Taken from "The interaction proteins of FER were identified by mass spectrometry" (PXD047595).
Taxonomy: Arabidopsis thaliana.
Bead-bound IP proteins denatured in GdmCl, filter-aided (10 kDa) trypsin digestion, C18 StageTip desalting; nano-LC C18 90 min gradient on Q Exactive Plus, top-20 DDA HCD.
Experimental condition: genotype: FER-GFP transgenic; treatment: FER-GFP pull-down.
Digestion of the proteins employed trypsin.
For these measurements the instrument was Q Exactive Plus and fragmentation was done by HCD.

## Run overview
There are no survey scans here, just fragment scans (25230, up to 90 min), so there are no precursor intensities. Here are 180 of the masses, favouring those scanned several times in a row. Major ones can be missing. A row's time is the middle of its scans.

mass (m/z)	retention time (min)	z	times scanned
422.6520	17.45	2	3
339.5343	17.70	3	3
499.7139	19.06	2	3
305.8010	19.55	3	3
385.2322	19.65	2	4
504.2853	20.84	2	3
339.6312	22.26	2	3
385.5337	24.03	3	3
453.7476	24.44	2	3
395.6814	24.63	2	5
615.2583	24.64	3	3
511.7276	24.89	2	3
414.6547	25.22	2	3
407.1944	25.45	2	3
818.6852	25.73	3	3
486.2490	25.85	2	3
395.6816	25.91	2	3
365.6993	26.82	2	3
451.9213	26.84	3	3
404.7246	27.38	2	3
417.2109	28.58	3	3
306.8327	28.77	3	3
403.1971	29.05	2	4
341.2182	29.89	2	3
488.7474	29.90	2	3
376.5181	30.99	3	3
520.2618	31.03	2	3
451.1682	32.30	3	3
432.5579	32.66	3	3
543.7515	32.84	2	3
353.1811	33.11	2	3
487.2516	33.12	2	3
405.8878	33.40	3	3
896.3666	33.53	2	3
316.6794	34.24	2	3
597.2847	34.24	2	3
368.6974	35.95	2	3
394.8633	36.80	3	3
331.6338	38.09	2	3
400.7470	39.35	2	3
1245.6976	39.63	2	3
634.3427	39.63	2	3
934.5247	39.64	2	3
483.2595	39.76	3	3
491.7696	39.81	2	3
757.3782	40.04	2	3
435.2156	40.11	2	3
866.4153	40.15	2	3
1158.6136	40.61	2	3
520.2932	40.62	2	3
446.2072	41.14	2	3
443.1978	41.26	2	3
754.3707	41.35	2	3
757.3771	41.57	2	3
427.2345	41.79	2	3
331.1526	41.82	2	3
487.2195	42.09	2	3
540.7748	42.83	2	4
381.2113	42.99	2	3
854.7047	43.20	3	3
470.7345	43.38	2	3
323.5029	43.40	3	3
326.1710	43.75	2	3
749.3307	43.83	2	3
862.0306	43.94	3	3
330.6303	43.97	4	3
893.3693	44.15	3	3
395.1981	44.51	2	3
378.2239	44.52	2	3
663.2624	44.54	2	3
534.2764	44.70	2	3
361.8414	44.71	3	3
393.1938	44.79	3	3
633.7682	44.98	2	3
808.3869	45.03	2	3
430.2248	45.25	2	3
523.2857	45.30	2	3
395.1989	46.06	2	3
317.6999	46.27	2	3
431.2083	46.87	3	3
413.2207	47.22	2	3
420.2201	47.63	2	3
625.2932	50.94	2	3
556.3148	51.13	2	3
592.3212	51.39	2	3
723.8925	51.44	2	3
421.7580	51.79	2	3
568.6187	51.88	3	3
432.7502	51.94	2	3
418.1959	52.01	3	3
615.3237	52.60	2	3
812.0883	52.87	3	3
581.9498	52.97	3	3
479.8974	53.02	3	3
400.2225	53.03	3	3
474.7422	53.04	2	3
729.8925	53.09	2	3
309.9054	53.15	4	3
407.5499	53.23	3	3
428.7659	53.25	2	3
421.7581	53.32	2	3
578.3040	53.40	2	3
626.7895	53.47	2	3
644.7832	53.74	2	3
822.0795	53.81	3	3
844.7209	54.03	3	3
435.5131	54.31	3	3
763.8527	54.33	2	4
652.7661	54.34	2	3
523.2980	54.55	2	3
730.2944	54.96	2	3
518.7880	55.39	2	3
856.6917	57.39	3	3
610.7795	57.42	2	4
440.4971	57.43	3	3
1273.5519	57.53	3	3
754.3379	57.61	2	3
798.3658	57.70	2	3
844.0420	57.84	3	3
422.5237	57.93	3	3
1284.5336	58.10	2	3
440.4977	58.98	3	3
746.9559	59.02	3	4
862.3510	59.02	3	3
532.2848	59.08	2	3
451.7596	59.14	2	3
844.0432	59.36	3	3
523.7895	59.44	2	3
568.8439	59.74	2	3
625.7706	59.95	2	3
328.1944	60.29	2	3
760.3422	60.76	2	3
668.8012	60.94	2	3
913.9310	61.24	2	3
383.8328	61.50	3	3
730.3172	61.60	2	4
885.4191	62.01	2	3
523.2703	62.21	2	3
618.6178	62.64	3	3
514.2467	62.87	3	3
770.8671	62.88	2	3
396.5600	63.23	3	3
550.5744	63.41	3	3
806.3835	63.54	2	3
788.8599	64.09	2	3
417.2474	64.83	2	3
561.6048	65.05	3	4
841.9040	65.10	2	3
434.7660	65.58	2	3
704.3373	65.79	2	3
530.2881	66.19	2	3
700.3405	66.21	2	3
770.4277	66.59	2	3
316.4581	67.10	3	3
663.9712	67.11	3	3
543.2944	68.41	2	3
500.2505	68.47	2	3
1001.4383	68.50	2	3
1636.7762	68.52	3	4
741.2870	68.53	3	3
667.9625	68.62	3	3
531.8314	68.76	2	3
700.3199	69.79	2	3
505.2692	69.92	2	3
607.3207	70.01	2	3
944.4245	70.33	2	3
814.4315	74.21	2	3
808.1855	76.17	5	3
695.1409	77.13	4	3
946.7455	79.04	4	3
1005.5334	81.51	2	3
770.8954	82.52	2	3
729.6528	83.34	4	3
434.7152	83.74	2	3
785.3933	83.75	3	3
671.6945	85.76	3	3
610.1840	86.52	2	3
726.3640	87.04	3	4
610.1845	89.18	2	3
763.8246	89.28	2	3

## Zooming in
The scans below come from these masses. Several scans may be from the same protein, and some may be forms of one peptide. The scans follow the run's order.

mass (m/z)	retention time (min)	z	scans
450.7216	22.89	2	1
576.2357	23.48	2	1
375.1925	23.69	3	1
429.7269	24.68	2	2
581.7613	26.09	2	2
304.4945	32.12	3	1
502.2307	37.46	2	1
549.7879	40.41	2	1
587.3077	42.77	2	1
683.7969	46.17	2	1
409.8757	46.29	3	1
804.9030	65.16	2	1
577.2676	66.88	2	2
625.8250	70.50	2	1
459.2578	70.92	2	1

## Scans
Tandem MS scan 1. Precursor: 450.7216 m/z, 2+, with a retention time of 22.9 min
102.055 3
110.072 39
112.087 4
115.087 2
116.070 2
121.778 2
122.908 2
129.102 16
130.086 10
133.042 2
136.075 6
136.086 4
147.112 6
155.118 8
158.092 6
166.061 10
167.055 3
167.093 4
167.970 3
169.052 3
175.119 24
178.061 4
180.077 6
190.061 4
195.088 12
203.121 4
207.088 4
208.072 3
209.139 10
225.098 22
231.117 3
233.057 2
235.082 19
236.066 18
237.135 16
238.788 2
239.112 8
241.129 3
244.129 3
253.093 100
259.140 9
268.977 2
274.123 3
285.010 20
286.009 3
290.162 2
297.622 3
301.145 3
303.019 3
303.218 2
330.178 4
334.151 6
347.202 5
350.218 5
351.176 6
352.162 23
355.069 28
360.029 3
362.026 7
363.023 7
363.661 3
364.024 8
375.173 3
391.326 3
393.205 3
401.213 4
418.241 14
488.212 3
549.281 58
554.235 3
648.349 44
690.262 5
Peaks accounted for:
y1 +R: 175.119
y3 +AT: 347.202
y4 +A: 418.241
y5 +M: 549.281
y6 +V: 648.349
y7 2+ +H: 393.205
b2 +DH: 253.093
b3 +V: 352.162
b5 +MA: 554.235
b7 2+ +AT: 363.661
y1-NH3: 158.092
y2-NH3: 259.140
y3-NH3: 330.178
y4-NH3: 401.213
b2-H2O: 235.082
b3-H2O: 334.151
a2: 225.098
internal VM-CO: 203.121
internal HV-CO: 209.139
internal VM: 231.117
internal HV: 237.135
internal AAT: 244.129
internal MAA: 274.123
immonium H: 110.072
immonium R-NH3: 112.087
Plausible peptides:
* DHVMAATR (0.99)
Source protein: Eukaryotic translation initiation factor 3 subunit C (TIF3C1, O49160)

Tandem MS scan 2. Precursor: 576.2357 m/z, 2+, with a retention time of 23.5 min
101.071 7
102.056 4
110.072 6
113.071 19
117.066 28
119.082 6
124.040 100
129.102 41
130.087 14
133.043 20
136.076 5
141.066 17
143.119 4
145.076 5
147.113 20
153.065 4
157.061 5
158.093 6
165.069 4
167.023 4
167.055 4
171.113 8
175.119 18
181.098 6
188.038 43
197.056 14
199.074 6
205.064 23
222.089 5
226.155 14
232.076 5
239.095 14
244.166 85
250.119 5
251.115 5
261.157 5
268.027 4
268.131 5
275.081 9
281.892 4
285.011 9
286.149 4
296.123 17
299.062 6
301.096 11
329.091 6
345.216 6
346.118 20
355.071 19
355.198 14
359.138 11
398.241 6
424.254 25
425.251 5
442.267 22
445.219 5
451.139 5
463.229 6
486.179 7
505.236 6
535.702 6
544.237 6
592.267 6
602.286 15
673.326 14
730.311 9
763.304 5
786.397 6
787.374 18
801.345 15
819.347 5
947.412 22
Peaks accounted for:
y1 +K: 147.113
y2 +P: 244.166
y3 +T: 345.216
y4 +P: 442.267
y5 +C(+57.02): 602.286
y6 +A: 673.326
y7 +N: 787.374
y8 +C(+57.02): 947.412
b2 +GM(+15.99): 205.064
y1-H2O: 129.102
y1-NH3: 130.087
y2-H2O: 226.155
y4-H2O: 424.254
b2-CH4SO: 141.066
b3-CH4SO: 301.096
b5-CH4SO: 486.179
parent-CH4SO 2+: 544.237
internal C(+57.02)NA: 346.118
internal C(+57.02)PT: 359.138
immonium C(cam): 133.043
Plausible peptides:
* GM(+15.99)C(+57.02)NAC(+57.02)PTPK (0.99)
Source protein: EP1-like glycoprotein 2 (At1g78830, Q9ZVA2)

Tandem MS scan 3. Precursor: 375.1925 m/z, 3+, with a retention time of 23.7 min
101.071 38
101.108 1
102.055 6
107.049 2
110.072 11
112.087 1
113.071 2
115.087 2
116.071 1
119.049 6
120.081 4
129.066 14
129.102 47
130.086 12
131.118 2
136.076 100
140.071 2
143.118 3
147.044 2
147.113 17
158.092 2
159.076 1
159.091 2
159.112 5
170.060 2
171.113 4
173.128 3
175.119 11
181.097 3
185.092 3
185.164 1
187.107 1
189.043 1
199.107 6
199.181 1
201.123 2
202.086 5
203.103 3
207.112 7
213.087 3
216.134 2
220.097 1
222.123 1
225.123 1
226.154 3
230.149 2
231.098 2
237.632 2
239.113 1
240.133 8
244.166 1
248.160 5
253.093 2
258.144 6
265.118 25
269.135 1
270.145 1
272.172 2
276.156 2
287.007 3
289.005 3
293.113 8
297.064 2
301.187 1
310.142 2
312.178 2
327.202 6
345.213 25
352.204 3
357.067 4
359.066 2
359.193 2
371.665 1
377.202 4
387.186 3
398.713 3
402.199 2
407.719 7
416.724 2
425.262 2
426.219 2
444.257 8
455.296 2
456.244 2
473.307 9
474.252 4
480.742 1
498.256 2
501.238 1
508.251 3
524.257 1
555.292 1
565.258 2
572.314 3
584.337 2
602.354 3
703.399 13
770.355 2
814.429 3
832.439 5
Peaks accounted for:
y1 +K: 147.113
y2 +T: 248.160
y3 +P: 345.213
y4 +K: 473.307
y5 +E: 602.354
y6 +T: 703.399
y6 2+: 352.204
y7 +E: 832.439
y7 2+: 416.724
y8 2+ +Y: 498.256
b2 +GA: 129.066
y1-H2O: 129.102
y1-NH3: 130.086
y2-H2O: 230.149
y2-NH3 2+: 116.071
y3-H2O: 327.202
y4-H2O: 455.296
y5-H2O: 584.337
y7-H2O: 814.429
y7-H2O 2+: 407.719
a2: 101.071
internal PT-CO: 171.113
internal PT-H2O: 181.097
internal PT: 199.107
internal ET-CO: 203.103
internal ET-H2O: 213.087
internal KP: 226.154
internal ET: 231.098
internal EK-H2O: 240.133
internal EK: 258.144
internal YE-CO: 265.118
internal YE: 293.113
internal TEK: 359.193
internal TEKP: 456.244
immonium K: 101.108
immonium E: 102.055
immonium Y: 136.076
Plausible peptides:
* GAYETEKPTK (0.99)
Source protein: Sucrose transport protein SUC1 (SUC1, Q39232)

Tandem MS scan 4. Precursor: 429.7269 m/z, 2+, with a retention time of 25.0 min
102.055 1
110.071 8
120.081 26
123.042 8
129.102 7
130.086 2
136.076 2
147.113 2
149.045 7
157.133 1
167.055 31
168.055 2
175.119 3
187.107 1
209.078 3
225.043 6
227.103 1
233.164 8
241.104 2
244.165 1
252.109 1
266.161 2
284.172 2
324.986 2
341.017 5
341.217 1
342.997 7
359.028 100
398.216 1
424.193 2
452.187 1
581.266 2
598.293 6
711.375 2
Peaks accounted for:
y1 +K: 147.113
y2 +H: 284.172
y3 +N: 398.216
y5 +EA: 598.293
y6 +I: 711.375
y1-H2O: 129.102
y1-NH3: 130.086
y2-H2O: 266.161
y5-NH3: 581.266
a2: 233.164
internal EANH: 452.187
immonium E: 102.055
immonium H: 110.071
immonium F: 120.081
Plausible peptides:
* FIEANHK (0.85)
* none of these (0.15)

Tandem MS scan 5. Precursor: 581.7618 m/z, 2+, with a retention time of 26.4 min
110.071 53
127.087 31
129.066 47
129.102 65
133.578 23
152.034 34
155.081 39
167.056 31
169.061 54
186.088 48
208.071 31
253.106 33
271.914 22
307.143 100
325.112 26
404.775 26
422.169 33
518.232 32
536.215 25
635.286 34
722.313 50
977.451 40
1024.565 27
Peaks accounted for:
y2 +C(+57.02)K: 307.143
y3 +D: 422.169
y4 +N: 536.215
y5 +V: 635.286
y6 +S: 722.313
y9 +GPT: 977.451
b2 +GQ: 186.088
y1-H2O: 129.102
b2-NH3: 169.061
internal GP-CO: 127.087
internal GP: 155.081
Plausible peptides:
* GQGPTSVNDC(+57.02)K (0.99)
Source protein: EP1-like glycoprotein 2 (At1g78830, Q9ZVA2) (or a close relative)

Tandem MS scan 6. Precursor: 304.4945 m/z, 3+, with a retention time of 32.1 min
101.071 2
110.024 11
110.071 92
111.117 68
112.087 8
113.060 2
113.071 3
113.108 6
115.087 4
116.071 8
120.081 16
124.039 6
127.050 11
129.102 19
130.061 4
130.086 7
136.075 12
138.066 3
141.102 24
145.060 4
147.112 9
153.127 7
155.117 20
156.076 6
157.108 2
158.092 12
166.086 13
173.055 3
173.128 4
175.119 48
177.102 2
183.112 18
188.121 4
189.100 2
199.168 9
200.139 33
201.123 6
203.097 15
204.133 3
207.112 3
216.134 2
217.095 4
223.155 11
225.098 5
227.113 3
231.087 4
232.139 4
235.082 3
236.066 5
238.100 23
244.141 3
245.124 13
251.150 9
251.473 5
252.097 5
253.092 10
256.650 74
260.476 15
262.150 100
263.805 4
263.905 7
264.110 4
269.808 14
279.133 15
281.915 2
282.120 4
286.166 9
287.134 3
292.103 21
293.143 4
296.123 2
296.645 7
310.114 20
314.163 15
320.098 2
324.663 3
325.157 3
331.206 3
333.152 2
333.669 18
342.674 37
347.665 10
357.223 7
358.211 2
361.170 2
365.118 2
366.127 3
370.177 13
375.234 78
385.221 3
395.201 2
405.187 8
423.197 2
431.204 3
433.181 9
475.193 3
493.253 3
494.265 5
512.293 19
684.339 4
Peaks accounted for:
y1 +R: 175.119
y2 +S: 262.150
y3 +I: 375.234
y3 2+: 188.121
y4 +H: 512.293
y4 2+: 256.650
y5 2+ +D: 314.163
y6 +G: 684.339
y6 2+: 342.674
y1-H2O: 157.108
y1-NH3: 158.092
y2-H2O: 244.141
y2-NH3: 245.124
y3-H2O: 357.223
y3-NH3: 358.211
y6-H2O 2+: 333.669
a2: 200.139
internal GD-CO: 145.060
internal GD: 173.055
internal IS-CO: 173.128
internal IS-H2O: 183.112
internal IS: 201.123
internal HI-CO: 223.155
internal DH-CO: 225.098
internal HI: 251.150
internal DH: 253.092
internal GDH: 310.114
internal IGDH: 423.197
immonium H: 110.071
immonium R-NH3: 112.087
Plausible peptides:
* NIGDHISR (0.99)
Source protein: ER membrane protein complex subunit 8/9 homolog (EMB2731, Q9FG71)

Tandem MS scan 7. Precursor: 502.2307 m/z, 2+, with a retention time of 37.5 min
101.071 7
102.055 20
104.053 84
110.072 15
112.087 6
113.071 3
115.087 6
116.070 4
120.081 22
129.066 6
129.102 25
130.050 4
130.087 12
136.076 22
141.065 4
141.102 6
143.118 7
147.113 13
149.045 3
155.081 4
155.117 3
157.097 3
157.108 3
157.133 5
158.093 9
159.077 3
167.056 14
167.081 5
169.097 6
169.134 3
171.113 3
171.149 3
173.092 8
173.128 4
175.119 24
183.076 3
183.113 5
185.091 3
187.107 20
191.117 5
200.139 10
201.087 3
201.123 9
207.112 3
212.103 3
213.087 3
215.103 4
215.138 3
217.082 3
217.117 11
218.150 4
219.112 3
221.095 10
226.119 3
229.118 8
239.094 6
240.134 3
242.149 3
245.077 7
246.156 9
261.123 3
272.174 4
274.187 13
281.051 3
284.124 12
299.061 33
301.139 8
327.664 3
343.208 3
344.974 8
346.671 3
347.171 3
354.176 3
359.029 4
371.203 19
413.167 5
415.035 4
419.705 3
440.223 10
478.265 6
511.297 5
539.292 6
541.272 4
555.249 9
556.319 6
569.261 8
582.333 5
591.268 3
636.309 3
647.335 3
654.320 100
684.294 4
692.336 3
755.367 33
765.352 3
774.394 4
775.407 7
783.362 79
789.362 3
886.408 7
Peaks accounted for:
y2 +MA: 221.095
y7: 789.362
b2 +VD: 215.103
b3 +R: 371.203
b5 +PA: 539.292
b6 +D: 654.320
b6 2+: 327.664
b7 +E: 783.362
b3-NH3: 354.176
b4-NH3 2+: 226.119
b6-H2O: 636.309
b7-H2O: 765.352
a2: 187.107
a3: 343.208
a5: 511.297
a7: 755.367
internal PAD: 284.124
internal PADE: 413.167
internal DRPA: 440.223
immonium E: 102.055
immonium M: 104.053
immonium R-NH3: 112.087
Plausible peptides:
* VDRPADEMA (0.95)
Source protein: Small ribosomal subunit protein eS1z (RPS3AA, Q9CAV0)

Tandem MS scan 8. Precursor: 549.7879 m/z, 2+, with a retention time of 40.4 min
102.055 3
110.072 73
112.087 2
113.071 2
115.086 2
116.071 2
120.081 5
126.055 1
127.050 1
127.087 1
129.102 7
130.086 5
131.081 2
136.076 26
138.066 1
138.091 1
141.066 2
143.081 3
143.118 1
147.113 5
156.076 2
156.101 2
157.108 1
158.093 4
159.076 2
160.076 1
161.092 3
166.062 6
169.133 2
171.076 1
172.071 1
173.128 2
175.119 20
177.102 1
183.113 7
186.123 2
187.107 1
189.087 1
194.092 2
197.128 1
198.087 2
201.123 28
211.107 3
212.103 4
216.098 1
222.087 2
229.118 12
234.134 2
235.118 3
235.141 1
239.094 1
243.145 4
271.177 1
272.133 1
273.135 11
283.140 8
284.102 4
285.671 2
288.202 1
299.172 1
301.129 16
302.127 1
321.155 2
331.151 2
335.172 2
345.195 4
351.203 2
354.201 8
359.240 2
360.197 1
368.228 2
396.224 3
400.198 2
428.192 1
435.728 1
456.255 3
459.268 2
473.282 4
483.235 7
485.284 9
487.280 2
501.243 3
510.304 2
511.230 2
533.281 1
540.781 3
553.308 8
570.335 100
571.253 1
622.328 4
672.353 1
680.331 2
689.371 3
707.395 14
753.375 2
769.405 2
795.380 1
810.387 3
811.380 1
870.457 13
Peaks accounted for:
y1 +R: 175.119
y2 +L: 288.202
y3 +A: 359.240
y4 +N: 473.282
y5 +P: 570.335
y5 2+: 285.671
y6 +H: 707.395
y6 2+: 354.201
y7 +Y: 870.457
y7 2+: 435.728
b2 +EV: 229.118
b7: 811.380
y1-H2O: 157.108
y1-NH3: 158.093
y2-NH3: 271.177
y4-NH3: 456.255
y5-NH3: 553.308
b2-H2O: 211.107
b4-H2O: 511.230
a1: 102.055
a2: 201.123
parent-H2O 2+: 540.781
internal PN: 212.103
internal HP: 235.118
internal YH-CO: 273.135
internal PNA: 283.140
internal NAL: 299.172
internal YH: 301.129
internal PNAL: 396.224
internal VYH: 400.198
immonium H: 110.072
immonium R-NH3: 112.087
immonium Y: 136.076
Plausible peptides:
* EVYHPNALR (0.99)
Source protein: Aquaporin TIP1-2 (TIP1-2, Q41963)

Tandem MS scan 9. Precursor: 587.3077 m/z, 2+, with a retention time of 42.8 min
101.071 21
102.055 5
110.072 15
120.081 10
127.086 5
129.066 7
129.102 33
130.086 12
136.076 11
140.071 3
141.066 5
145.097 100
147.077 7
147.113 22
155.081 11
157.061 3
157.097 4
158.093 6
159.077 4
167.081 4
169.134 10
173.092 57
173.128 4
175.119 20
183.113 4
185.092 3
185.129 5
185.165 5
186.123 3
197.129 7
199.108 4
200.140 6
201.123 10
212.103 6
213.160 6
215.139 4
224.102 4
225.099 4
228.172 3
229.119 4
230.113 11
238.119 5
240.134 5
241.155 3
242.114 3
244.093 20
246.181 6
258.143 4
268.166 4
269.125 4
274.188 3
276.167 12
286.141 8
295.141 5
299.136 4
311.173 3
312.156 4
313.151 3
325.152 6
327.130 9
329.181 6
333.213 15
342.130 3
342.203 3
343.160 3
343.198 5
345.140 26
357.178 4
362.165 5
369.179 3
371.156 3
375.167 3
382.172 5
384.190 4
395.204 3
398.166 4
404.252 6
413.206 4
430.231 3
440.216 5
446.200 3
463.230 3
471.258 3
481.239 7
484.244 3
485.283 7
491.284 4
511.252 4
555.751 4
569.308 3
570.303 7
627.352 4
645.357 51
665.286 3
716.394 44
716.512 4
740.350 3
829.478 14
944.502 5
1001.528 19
Peaks accounted for:
y1 +K: 147.113
y2 +V: 246.181
y3 +S: 333.213
y4 +A: 404.252
y5 +S: 491.284
y7 +GP: 645.357
y8 +A: 716.394
y9 +L: 829.478
y10 +D: 944.502
y11 +G: 1001.528
b2 +TA: 173.092
b3 +G: 230.113
b4 +D: 345.140
y1-H2O: 129.102
y1-NH3: 130.086
y2-H2O: 228.172
y7-H2O: 627.352
b2-H2O: 155.081
b3-H2O: 212.103
b4-H2O: 327.130
b5-H2O: 440.216
b6-H2O: 511.252
a2: 145.097
internal AG-CO: 101.071
internal AG: 129.066
internal SA-H2O: 141.066
internal PS-CO: 157.097
internal SA: 159.077
internal PS-H2O: 167.081
internal PS: 185.092
internal LA: 185.129
internal DL-CO: 201.123
internal GPS-H2O: 224.102
internal DL: 229.119
internal ASV-H2O: 240.134
internal GPS: 242.114
internal AGD: 244.093
internal ASV: 258.143
internal GDL: 286.141
internal AGPS: 313.151
internal PSAS: 343.160
internal AGDL: 357.178
Plausible peptides:
* TAGDLAGPSASVK (0.99)
Source protein: Sucrose transport protein SUC1 (SUC1, Q39232)

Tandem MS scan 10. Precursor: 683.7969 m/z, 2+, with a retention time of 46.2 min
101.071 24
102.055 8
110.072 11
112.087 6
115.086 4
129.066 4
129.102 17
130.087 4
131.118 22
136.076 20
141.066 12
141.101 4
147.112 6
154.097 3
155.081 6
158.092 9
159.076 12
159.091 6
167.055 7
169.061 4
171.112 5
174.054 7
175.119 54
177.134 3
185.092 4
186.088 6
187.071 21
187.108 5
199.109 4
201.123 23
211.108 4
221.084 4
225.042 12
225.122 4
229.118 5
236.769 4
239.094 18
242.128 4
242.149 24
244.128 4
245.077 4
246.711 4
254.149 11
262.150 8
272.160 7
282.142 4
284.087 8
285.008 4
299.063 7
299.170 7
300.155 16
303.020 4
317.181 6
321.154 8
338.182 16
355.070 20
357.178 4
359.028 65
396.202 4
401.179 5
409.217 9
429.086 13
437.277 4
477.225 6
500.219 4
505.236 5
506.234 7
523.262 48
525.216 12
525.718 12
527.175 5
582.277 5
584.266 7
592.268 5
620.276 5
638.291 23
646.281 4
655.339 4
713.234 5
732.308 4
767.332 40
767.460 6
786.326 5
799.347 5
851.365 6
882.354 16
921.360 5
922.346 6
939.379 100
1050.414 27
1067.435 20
Peaks accounted for:
y1 +R: 175.119
y2 +Y: 338.182
y3 +A: 409.217
y4 +N: 523.262
y5 +D: 638.291
y6 +E: 767.332
y7 +D: 882.354
y8 +G: 939.379
y9 +Q: 1067.435
b2 +AD: 187.071
b3 +L: 300.155
y1-NH3: 158.092
y2-NH3: 321.154
y4-NH3: 506.234
y5-H2O: 620.276
y8-H2O: 921.360
y8-NH3: 922.346
y9-NH3: 1050.414
y9-H2O 2+: 525.216
b2-H2O: 169.061
b3-H2O: 282.142
a2: 159.076
a3: 272.160
internal QG: 186.088
internal DL-CO: 201.123
internal DL: 229.118
internal LQ: 242.149
internal DE: 245.077
internal LQG: 299.170
internal DLQ: 357.178
immonium Q: 101.071
immonium E: 102.055
immonium R-NH3: 112.087
immonium Y: 136.076
y9-H2O 2+ isotope: 525.718
Plausible peptides:
* ADLQGDEDNAYR (0.99)
Source protein: Small ribosomal subunit protein eS1z (RPS3AA, Q9CAV0)

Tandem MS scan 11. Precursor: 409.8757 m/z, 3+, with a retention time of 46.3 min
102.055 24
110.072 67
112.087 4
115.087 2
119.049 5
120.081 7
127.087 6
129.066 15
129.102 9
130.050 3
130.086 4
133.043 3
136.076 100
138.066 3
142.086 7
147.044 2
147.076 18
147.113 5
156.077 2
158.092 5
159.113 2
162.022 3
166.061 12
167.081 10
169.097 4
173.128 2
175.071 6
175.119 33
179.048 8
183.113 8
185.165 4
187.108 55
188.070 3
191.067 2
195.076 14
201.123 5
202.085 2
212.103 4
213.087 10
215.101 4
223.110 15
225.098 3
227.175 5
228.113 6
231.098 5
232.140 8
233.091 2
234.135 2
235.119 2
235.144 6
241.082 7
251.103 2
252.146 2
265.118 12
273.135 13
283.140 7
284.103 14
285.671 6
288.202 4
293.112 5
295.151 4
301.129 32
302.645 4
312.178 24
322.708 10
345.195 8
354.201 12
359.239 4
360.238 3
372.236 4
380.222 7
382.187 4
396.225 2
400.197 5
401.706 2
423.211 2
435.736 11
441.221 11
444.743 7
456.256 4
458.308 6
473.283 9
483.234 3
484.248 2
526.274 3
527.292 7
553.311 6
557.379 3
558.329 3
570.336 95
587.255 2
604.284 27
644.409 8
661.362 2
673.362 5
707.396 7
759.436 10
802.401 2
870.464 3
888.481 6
Relative to scan 8, the neutral mass is about 129.04 Da heavier. The peaks in common include scan 8's y3, y4, y5, y5 2+, y6, y6 2+, y7 and y7 2+.
Peaks accounted for:
y1 +R: 175.119
y2 +L: 288.202
y3 +A: 359.239
y4 +N: 473.283
y5 +P: 570.336
y5 2+: 285.671
y6 +H: 707.396
y6 2+: 354.201
y7 +Y: 870.464
y7 2+: 435.736
y1-NH3: 158.092
y4-NH3: 456.256
y5-NH3: 553.311
b2-H2O: 241.082
a1: 102.055
a2: 231.098
internal PN: 212.103
internal HP: 235.119
internal YH-CO: 273.135
internal PNA: 283.140
internal YH: 301.129
internal PNAL: 396.225
internal VYH: 400.197
immonium H: 110.072
immonium R-NH3: 112.087
immonium Y: 136.076
Plausible peptides:
* EEVYHPNALR (0.99)
Source protein: Aquaporin TIP1-2 (TIP1-2, Q41963)

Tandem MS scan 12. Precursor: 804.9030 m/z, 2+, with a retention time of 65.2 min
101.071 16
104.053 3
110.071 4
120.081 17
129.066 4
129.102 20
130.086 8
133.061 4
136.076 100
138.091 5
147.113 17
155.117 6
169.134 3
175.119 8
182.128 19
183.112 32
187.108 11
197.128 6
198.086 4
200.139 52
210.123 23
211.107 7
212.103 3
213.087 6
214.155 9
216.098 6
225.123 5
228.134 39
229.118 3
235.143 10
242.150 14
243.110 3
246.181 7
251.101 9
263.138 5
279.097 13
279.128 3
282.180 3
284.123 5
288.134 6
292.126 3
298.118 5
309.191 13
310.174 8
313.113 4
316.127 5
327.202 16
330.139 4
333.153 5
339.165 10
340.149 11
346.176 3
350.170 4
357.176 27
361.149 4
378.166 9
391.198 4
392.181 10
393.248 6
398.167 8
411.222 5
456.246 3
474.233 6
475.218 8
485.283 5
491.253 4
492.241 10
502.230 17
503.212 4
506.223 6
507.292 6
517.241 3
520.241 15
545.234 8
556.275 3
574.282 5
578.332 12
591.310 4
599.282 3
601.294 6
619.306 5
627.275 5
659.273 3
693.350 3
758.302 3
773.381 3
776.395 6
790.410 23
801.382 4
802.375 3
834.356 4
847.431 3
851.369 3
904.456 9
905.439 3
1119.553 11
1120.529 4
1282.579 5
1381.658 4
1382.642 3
Peaks accounted for:
y1 +K: 147.113
y2 +V: 246.181
y3 +F: 393.248
y4 +N: 507.292
y5 +A: 578.332
y6 +D: 693.350
y7 +P: 790.410
y8 +N: 904.456
y10 +SQ: 1119.553
y12 +VY: 1381.658
b2 +QV: 228.134
b3 +V: 327.202
y1-H2O: 129.102
y1-NH3: 130.086
y7-NH3: 773.381
b2-H2O: 210.123
b2-NH3: 211.107
b3-H2O: 309.191
b3-NH3: 310.174
b7-H2O: 801.382
b7-NH3: 802.375
a1: 101.071
a2: 200.139
internal SQ-H2O: 198.086
internal NP: 212.103
internal PD: 213.087
internal SQ: 216.098
internal VY-CO: 235.143
internal QN: 243.110
internal YS: 251.101
internal VY: 263.138
internal PDA: 284.123
internal SQN: 330.139
internal ANF: 333.153
internal VYS: 350.170
internal NPDA: 398.167
internal PDANF: 545.234
immonium F: 120.081
immonium Y: 136.076
Plausible peptides:
* QVVYSQNPDANFVK (0.99)
Source protein: Glycosyl hydrolase family protein (BGLC1, A0A1P8BG25)

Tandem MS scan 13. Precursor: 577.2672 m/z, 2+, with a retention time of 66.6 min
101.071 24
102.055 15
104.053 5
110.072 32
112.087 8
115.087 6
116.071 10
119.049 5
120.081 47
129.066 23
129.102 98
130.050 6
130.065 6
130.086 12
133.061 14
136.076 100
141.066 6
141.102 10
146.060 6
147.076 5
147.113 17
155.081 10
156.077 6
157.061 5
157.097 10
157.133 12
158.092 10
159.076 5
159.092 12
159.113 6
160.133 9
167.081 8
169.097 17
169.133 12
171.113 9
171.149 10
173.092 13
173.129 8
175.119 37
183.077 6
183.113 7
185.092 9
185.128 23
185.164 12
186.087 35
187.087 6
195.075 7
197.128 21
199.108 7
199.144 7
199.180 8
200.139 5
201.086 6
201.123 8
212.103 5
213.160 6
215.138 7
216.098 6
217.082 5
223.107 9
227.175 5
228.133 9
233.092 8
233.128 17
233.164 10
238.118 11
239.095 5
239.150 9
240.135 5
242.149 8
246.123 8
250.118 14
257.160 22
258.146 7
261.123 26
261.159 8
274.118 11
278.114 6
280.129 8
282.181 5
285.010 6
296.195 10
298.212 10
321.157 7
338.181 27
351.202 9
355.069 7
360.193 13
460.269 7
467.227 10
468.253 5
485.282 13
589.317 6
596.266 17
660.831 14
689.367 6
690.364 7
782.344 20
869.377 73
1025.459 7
Peaks accounted for:
y1 +R: 175.119
y2 +Y: 338.181
y3 +E: 467.227
y4 +E: 596.266
y5 +W: 782.344
y6 +S: 869.377
y8 +GV: 1025.459
b2 +GA: 129.066
b3 +G: 186.087
y2-NH3: 321.157
a2: 101.071
a3: 158.092
internal AGV: 228.133
immonium E: 102.055
immonium R-NH3: 112.087
immonium Y: 136.076
immonium W: 159.092
Plausible peptides:
* GAGVSWEEYR (0.99)
Source protein: Cytochrome P450 708A2 (CYP708A2, Q8L7D5)

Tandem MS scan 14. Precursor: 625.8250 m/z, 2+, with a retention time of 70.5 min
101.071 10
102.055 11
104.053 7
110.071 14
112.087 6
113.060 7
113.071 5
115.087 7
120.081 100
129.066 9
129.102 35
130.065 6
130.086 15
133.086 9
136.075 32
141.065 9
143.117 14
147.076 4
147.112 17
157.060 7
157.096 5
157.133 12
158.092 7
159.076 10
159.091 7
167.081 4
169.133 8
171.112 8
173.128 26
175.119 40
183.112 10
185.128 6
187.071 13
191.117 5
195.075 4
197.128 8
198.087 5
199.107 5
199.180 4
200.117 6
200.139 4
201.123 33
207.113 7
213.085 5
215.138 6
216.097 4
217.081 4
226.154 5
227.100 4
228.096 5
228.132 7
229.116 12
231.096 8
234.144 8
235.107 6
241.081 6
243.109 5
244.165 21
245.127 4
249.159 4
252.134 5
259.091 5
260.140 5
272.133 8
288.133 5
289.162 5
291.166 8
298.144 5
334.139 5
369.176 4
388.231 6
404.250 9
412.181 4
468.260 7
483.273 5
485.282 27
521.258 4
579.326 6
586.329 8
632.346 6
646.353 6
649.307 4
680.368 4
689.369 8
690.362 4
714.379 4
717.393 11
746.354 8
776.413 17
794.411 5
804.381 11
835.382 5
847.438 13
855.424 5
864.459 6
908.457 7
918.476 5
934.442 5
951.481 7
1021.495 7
Peaks accounted for:
y1 +K: 147.112
y2 +S: 234.144
y3 +G: 291.166
y4 +L: 404.250
y6 +NQ: 646.353
y7 +A: 717.393
y8 +F: 864.459
y9 +S: 951.481
b2 +AD: 187.071
y1-H2O: 129.102
y1-NH3: 130.086
y8-NH3: 847.438
b4-H2O: 369.176
a2: 159.076
immonium Q: 101.071
immonium F: 120.081
Plausible peptides:
* ADLSFANQLGSK (0.99)
Source protein: Glycosyl hydrolase family protein (BGLC1, A0A1P8BG25)

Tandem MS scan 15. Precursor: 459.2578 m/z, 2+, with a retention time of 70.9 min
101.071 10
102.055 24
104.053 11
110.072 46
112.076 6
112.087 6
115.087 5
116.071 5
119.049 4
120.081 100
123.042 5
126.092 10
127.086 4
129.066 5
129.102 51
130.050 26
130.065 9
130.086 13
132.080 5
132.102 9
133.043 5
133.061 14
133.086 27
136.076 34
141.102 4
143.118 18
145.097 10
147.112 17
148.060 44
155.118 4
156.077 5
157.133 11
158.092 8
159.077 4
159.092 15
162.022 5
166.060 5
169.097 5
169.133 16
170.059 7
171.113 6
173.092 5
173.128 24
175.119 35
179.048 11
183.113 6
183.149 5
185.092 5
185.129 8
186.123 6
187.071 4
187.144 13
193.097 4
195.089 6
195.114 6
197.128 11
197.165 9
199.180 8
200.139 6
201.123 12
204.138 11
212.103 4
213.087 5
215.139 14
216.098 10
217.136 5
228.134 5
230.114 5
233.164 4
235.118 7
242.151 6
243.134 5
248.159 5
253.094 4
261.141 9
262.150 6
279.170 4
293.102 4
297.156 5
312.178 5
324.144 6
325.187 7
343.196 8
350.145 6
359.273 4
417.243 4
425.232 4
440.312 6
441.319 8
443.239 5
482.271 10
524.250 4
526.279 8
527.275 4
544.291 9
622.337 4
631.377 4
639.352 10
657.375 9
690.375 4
Peaks accounted for:
y1 +E: 148.060
y2 +I: 261.141
b3 +KWQ: 443.239
b4 +T: 544.291
b5 +L: 657.375
y1-H2O: 130.050
y2-H2O: 243.134
b3-H2O: 425.232
b4-H2O: 526.279
b5-H2O: 639.352
immonium Q: 101.071
immonium E: 102.055
immonium W: 159.092
Plausible peptides:
* KWQTLIE (0.40)
* none of these (0.60)
Source protein: Small ribosomal subunit protein eS1z (RPS3AA, Q9CAV0) (or a close relative), if the peptide is right

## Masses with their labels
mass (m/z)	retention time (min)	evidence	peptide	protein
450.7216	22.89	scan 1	DHVMAATR	TIF3C1
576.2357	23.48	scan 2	GM(+15.99)C(+57.02)NAC(+57.02)PTPK	At1g78830
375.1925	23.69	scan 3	GAYETEKPTK	SUC1
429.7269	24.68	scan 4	FIEANHK	-
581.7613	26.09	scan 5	GQGPTSVNDC(+57.02)K	At1g78830 (or a close relative)
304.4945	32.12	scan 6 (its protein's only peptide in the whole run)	NIGDHISR	EMB2731 (rests on one peptide)
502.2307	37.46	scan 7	VDRPADEMA	RPS3AA
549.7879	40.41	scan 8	EVYHPNALR	TIP1-2
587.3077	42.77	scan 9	TAGDLAGPSASVK	SUC1
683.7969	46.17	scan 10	ADLQGDEDNAYR	RPS3AA
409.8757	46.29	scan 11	EEVYHPNALR	TIP1-2
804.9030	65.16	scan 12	QVVYSQNPDANFVK	BGLC1
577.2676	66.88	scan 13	GAGVSWEEYR	CYP708A2
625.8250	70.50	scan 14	ADLSFANQLGSK	BGLC1
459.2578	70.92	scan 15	KWQTLIE (only a guess)	RPS3AA (or a close relative), if the peptide is right

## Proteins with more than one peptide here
- Scans 2 and 5: 2 peptides of EP1-like glycoprotein 2 (At1g78830, Q9ZVA2). These scans cover residues 347-356 and 401-411 of its 455 residues. 1 of the peptides could also come from a close relative.
- Scans 3 and 9: 2 peptides of Sucrose transport protein SUC1 (SUC1, Q39232). These scans cover residues 2-11 and 393-405 of its 513 residues.
- Scans 7 and 10: 2 peptides of Small ribosomal subunit protein eS1z (RPS3AA, Q9CAV0). These scans cover residues 71-82 and 244-252 of its 262 residues. Scan 15 may belong here too.
- Scans 8 and 11: 2 peptides of Aquaporin TIP1-2 (TIP1-2, Q41963). These scans cover residues 13-22 of its 253 residues.
- Scans 12 and 14: 2 peptides of Glycosyl hydrolase family protein (BGLC1, A0A1P8BG25). These scans cover residues 462-473 and 558-571 of its 702 residues.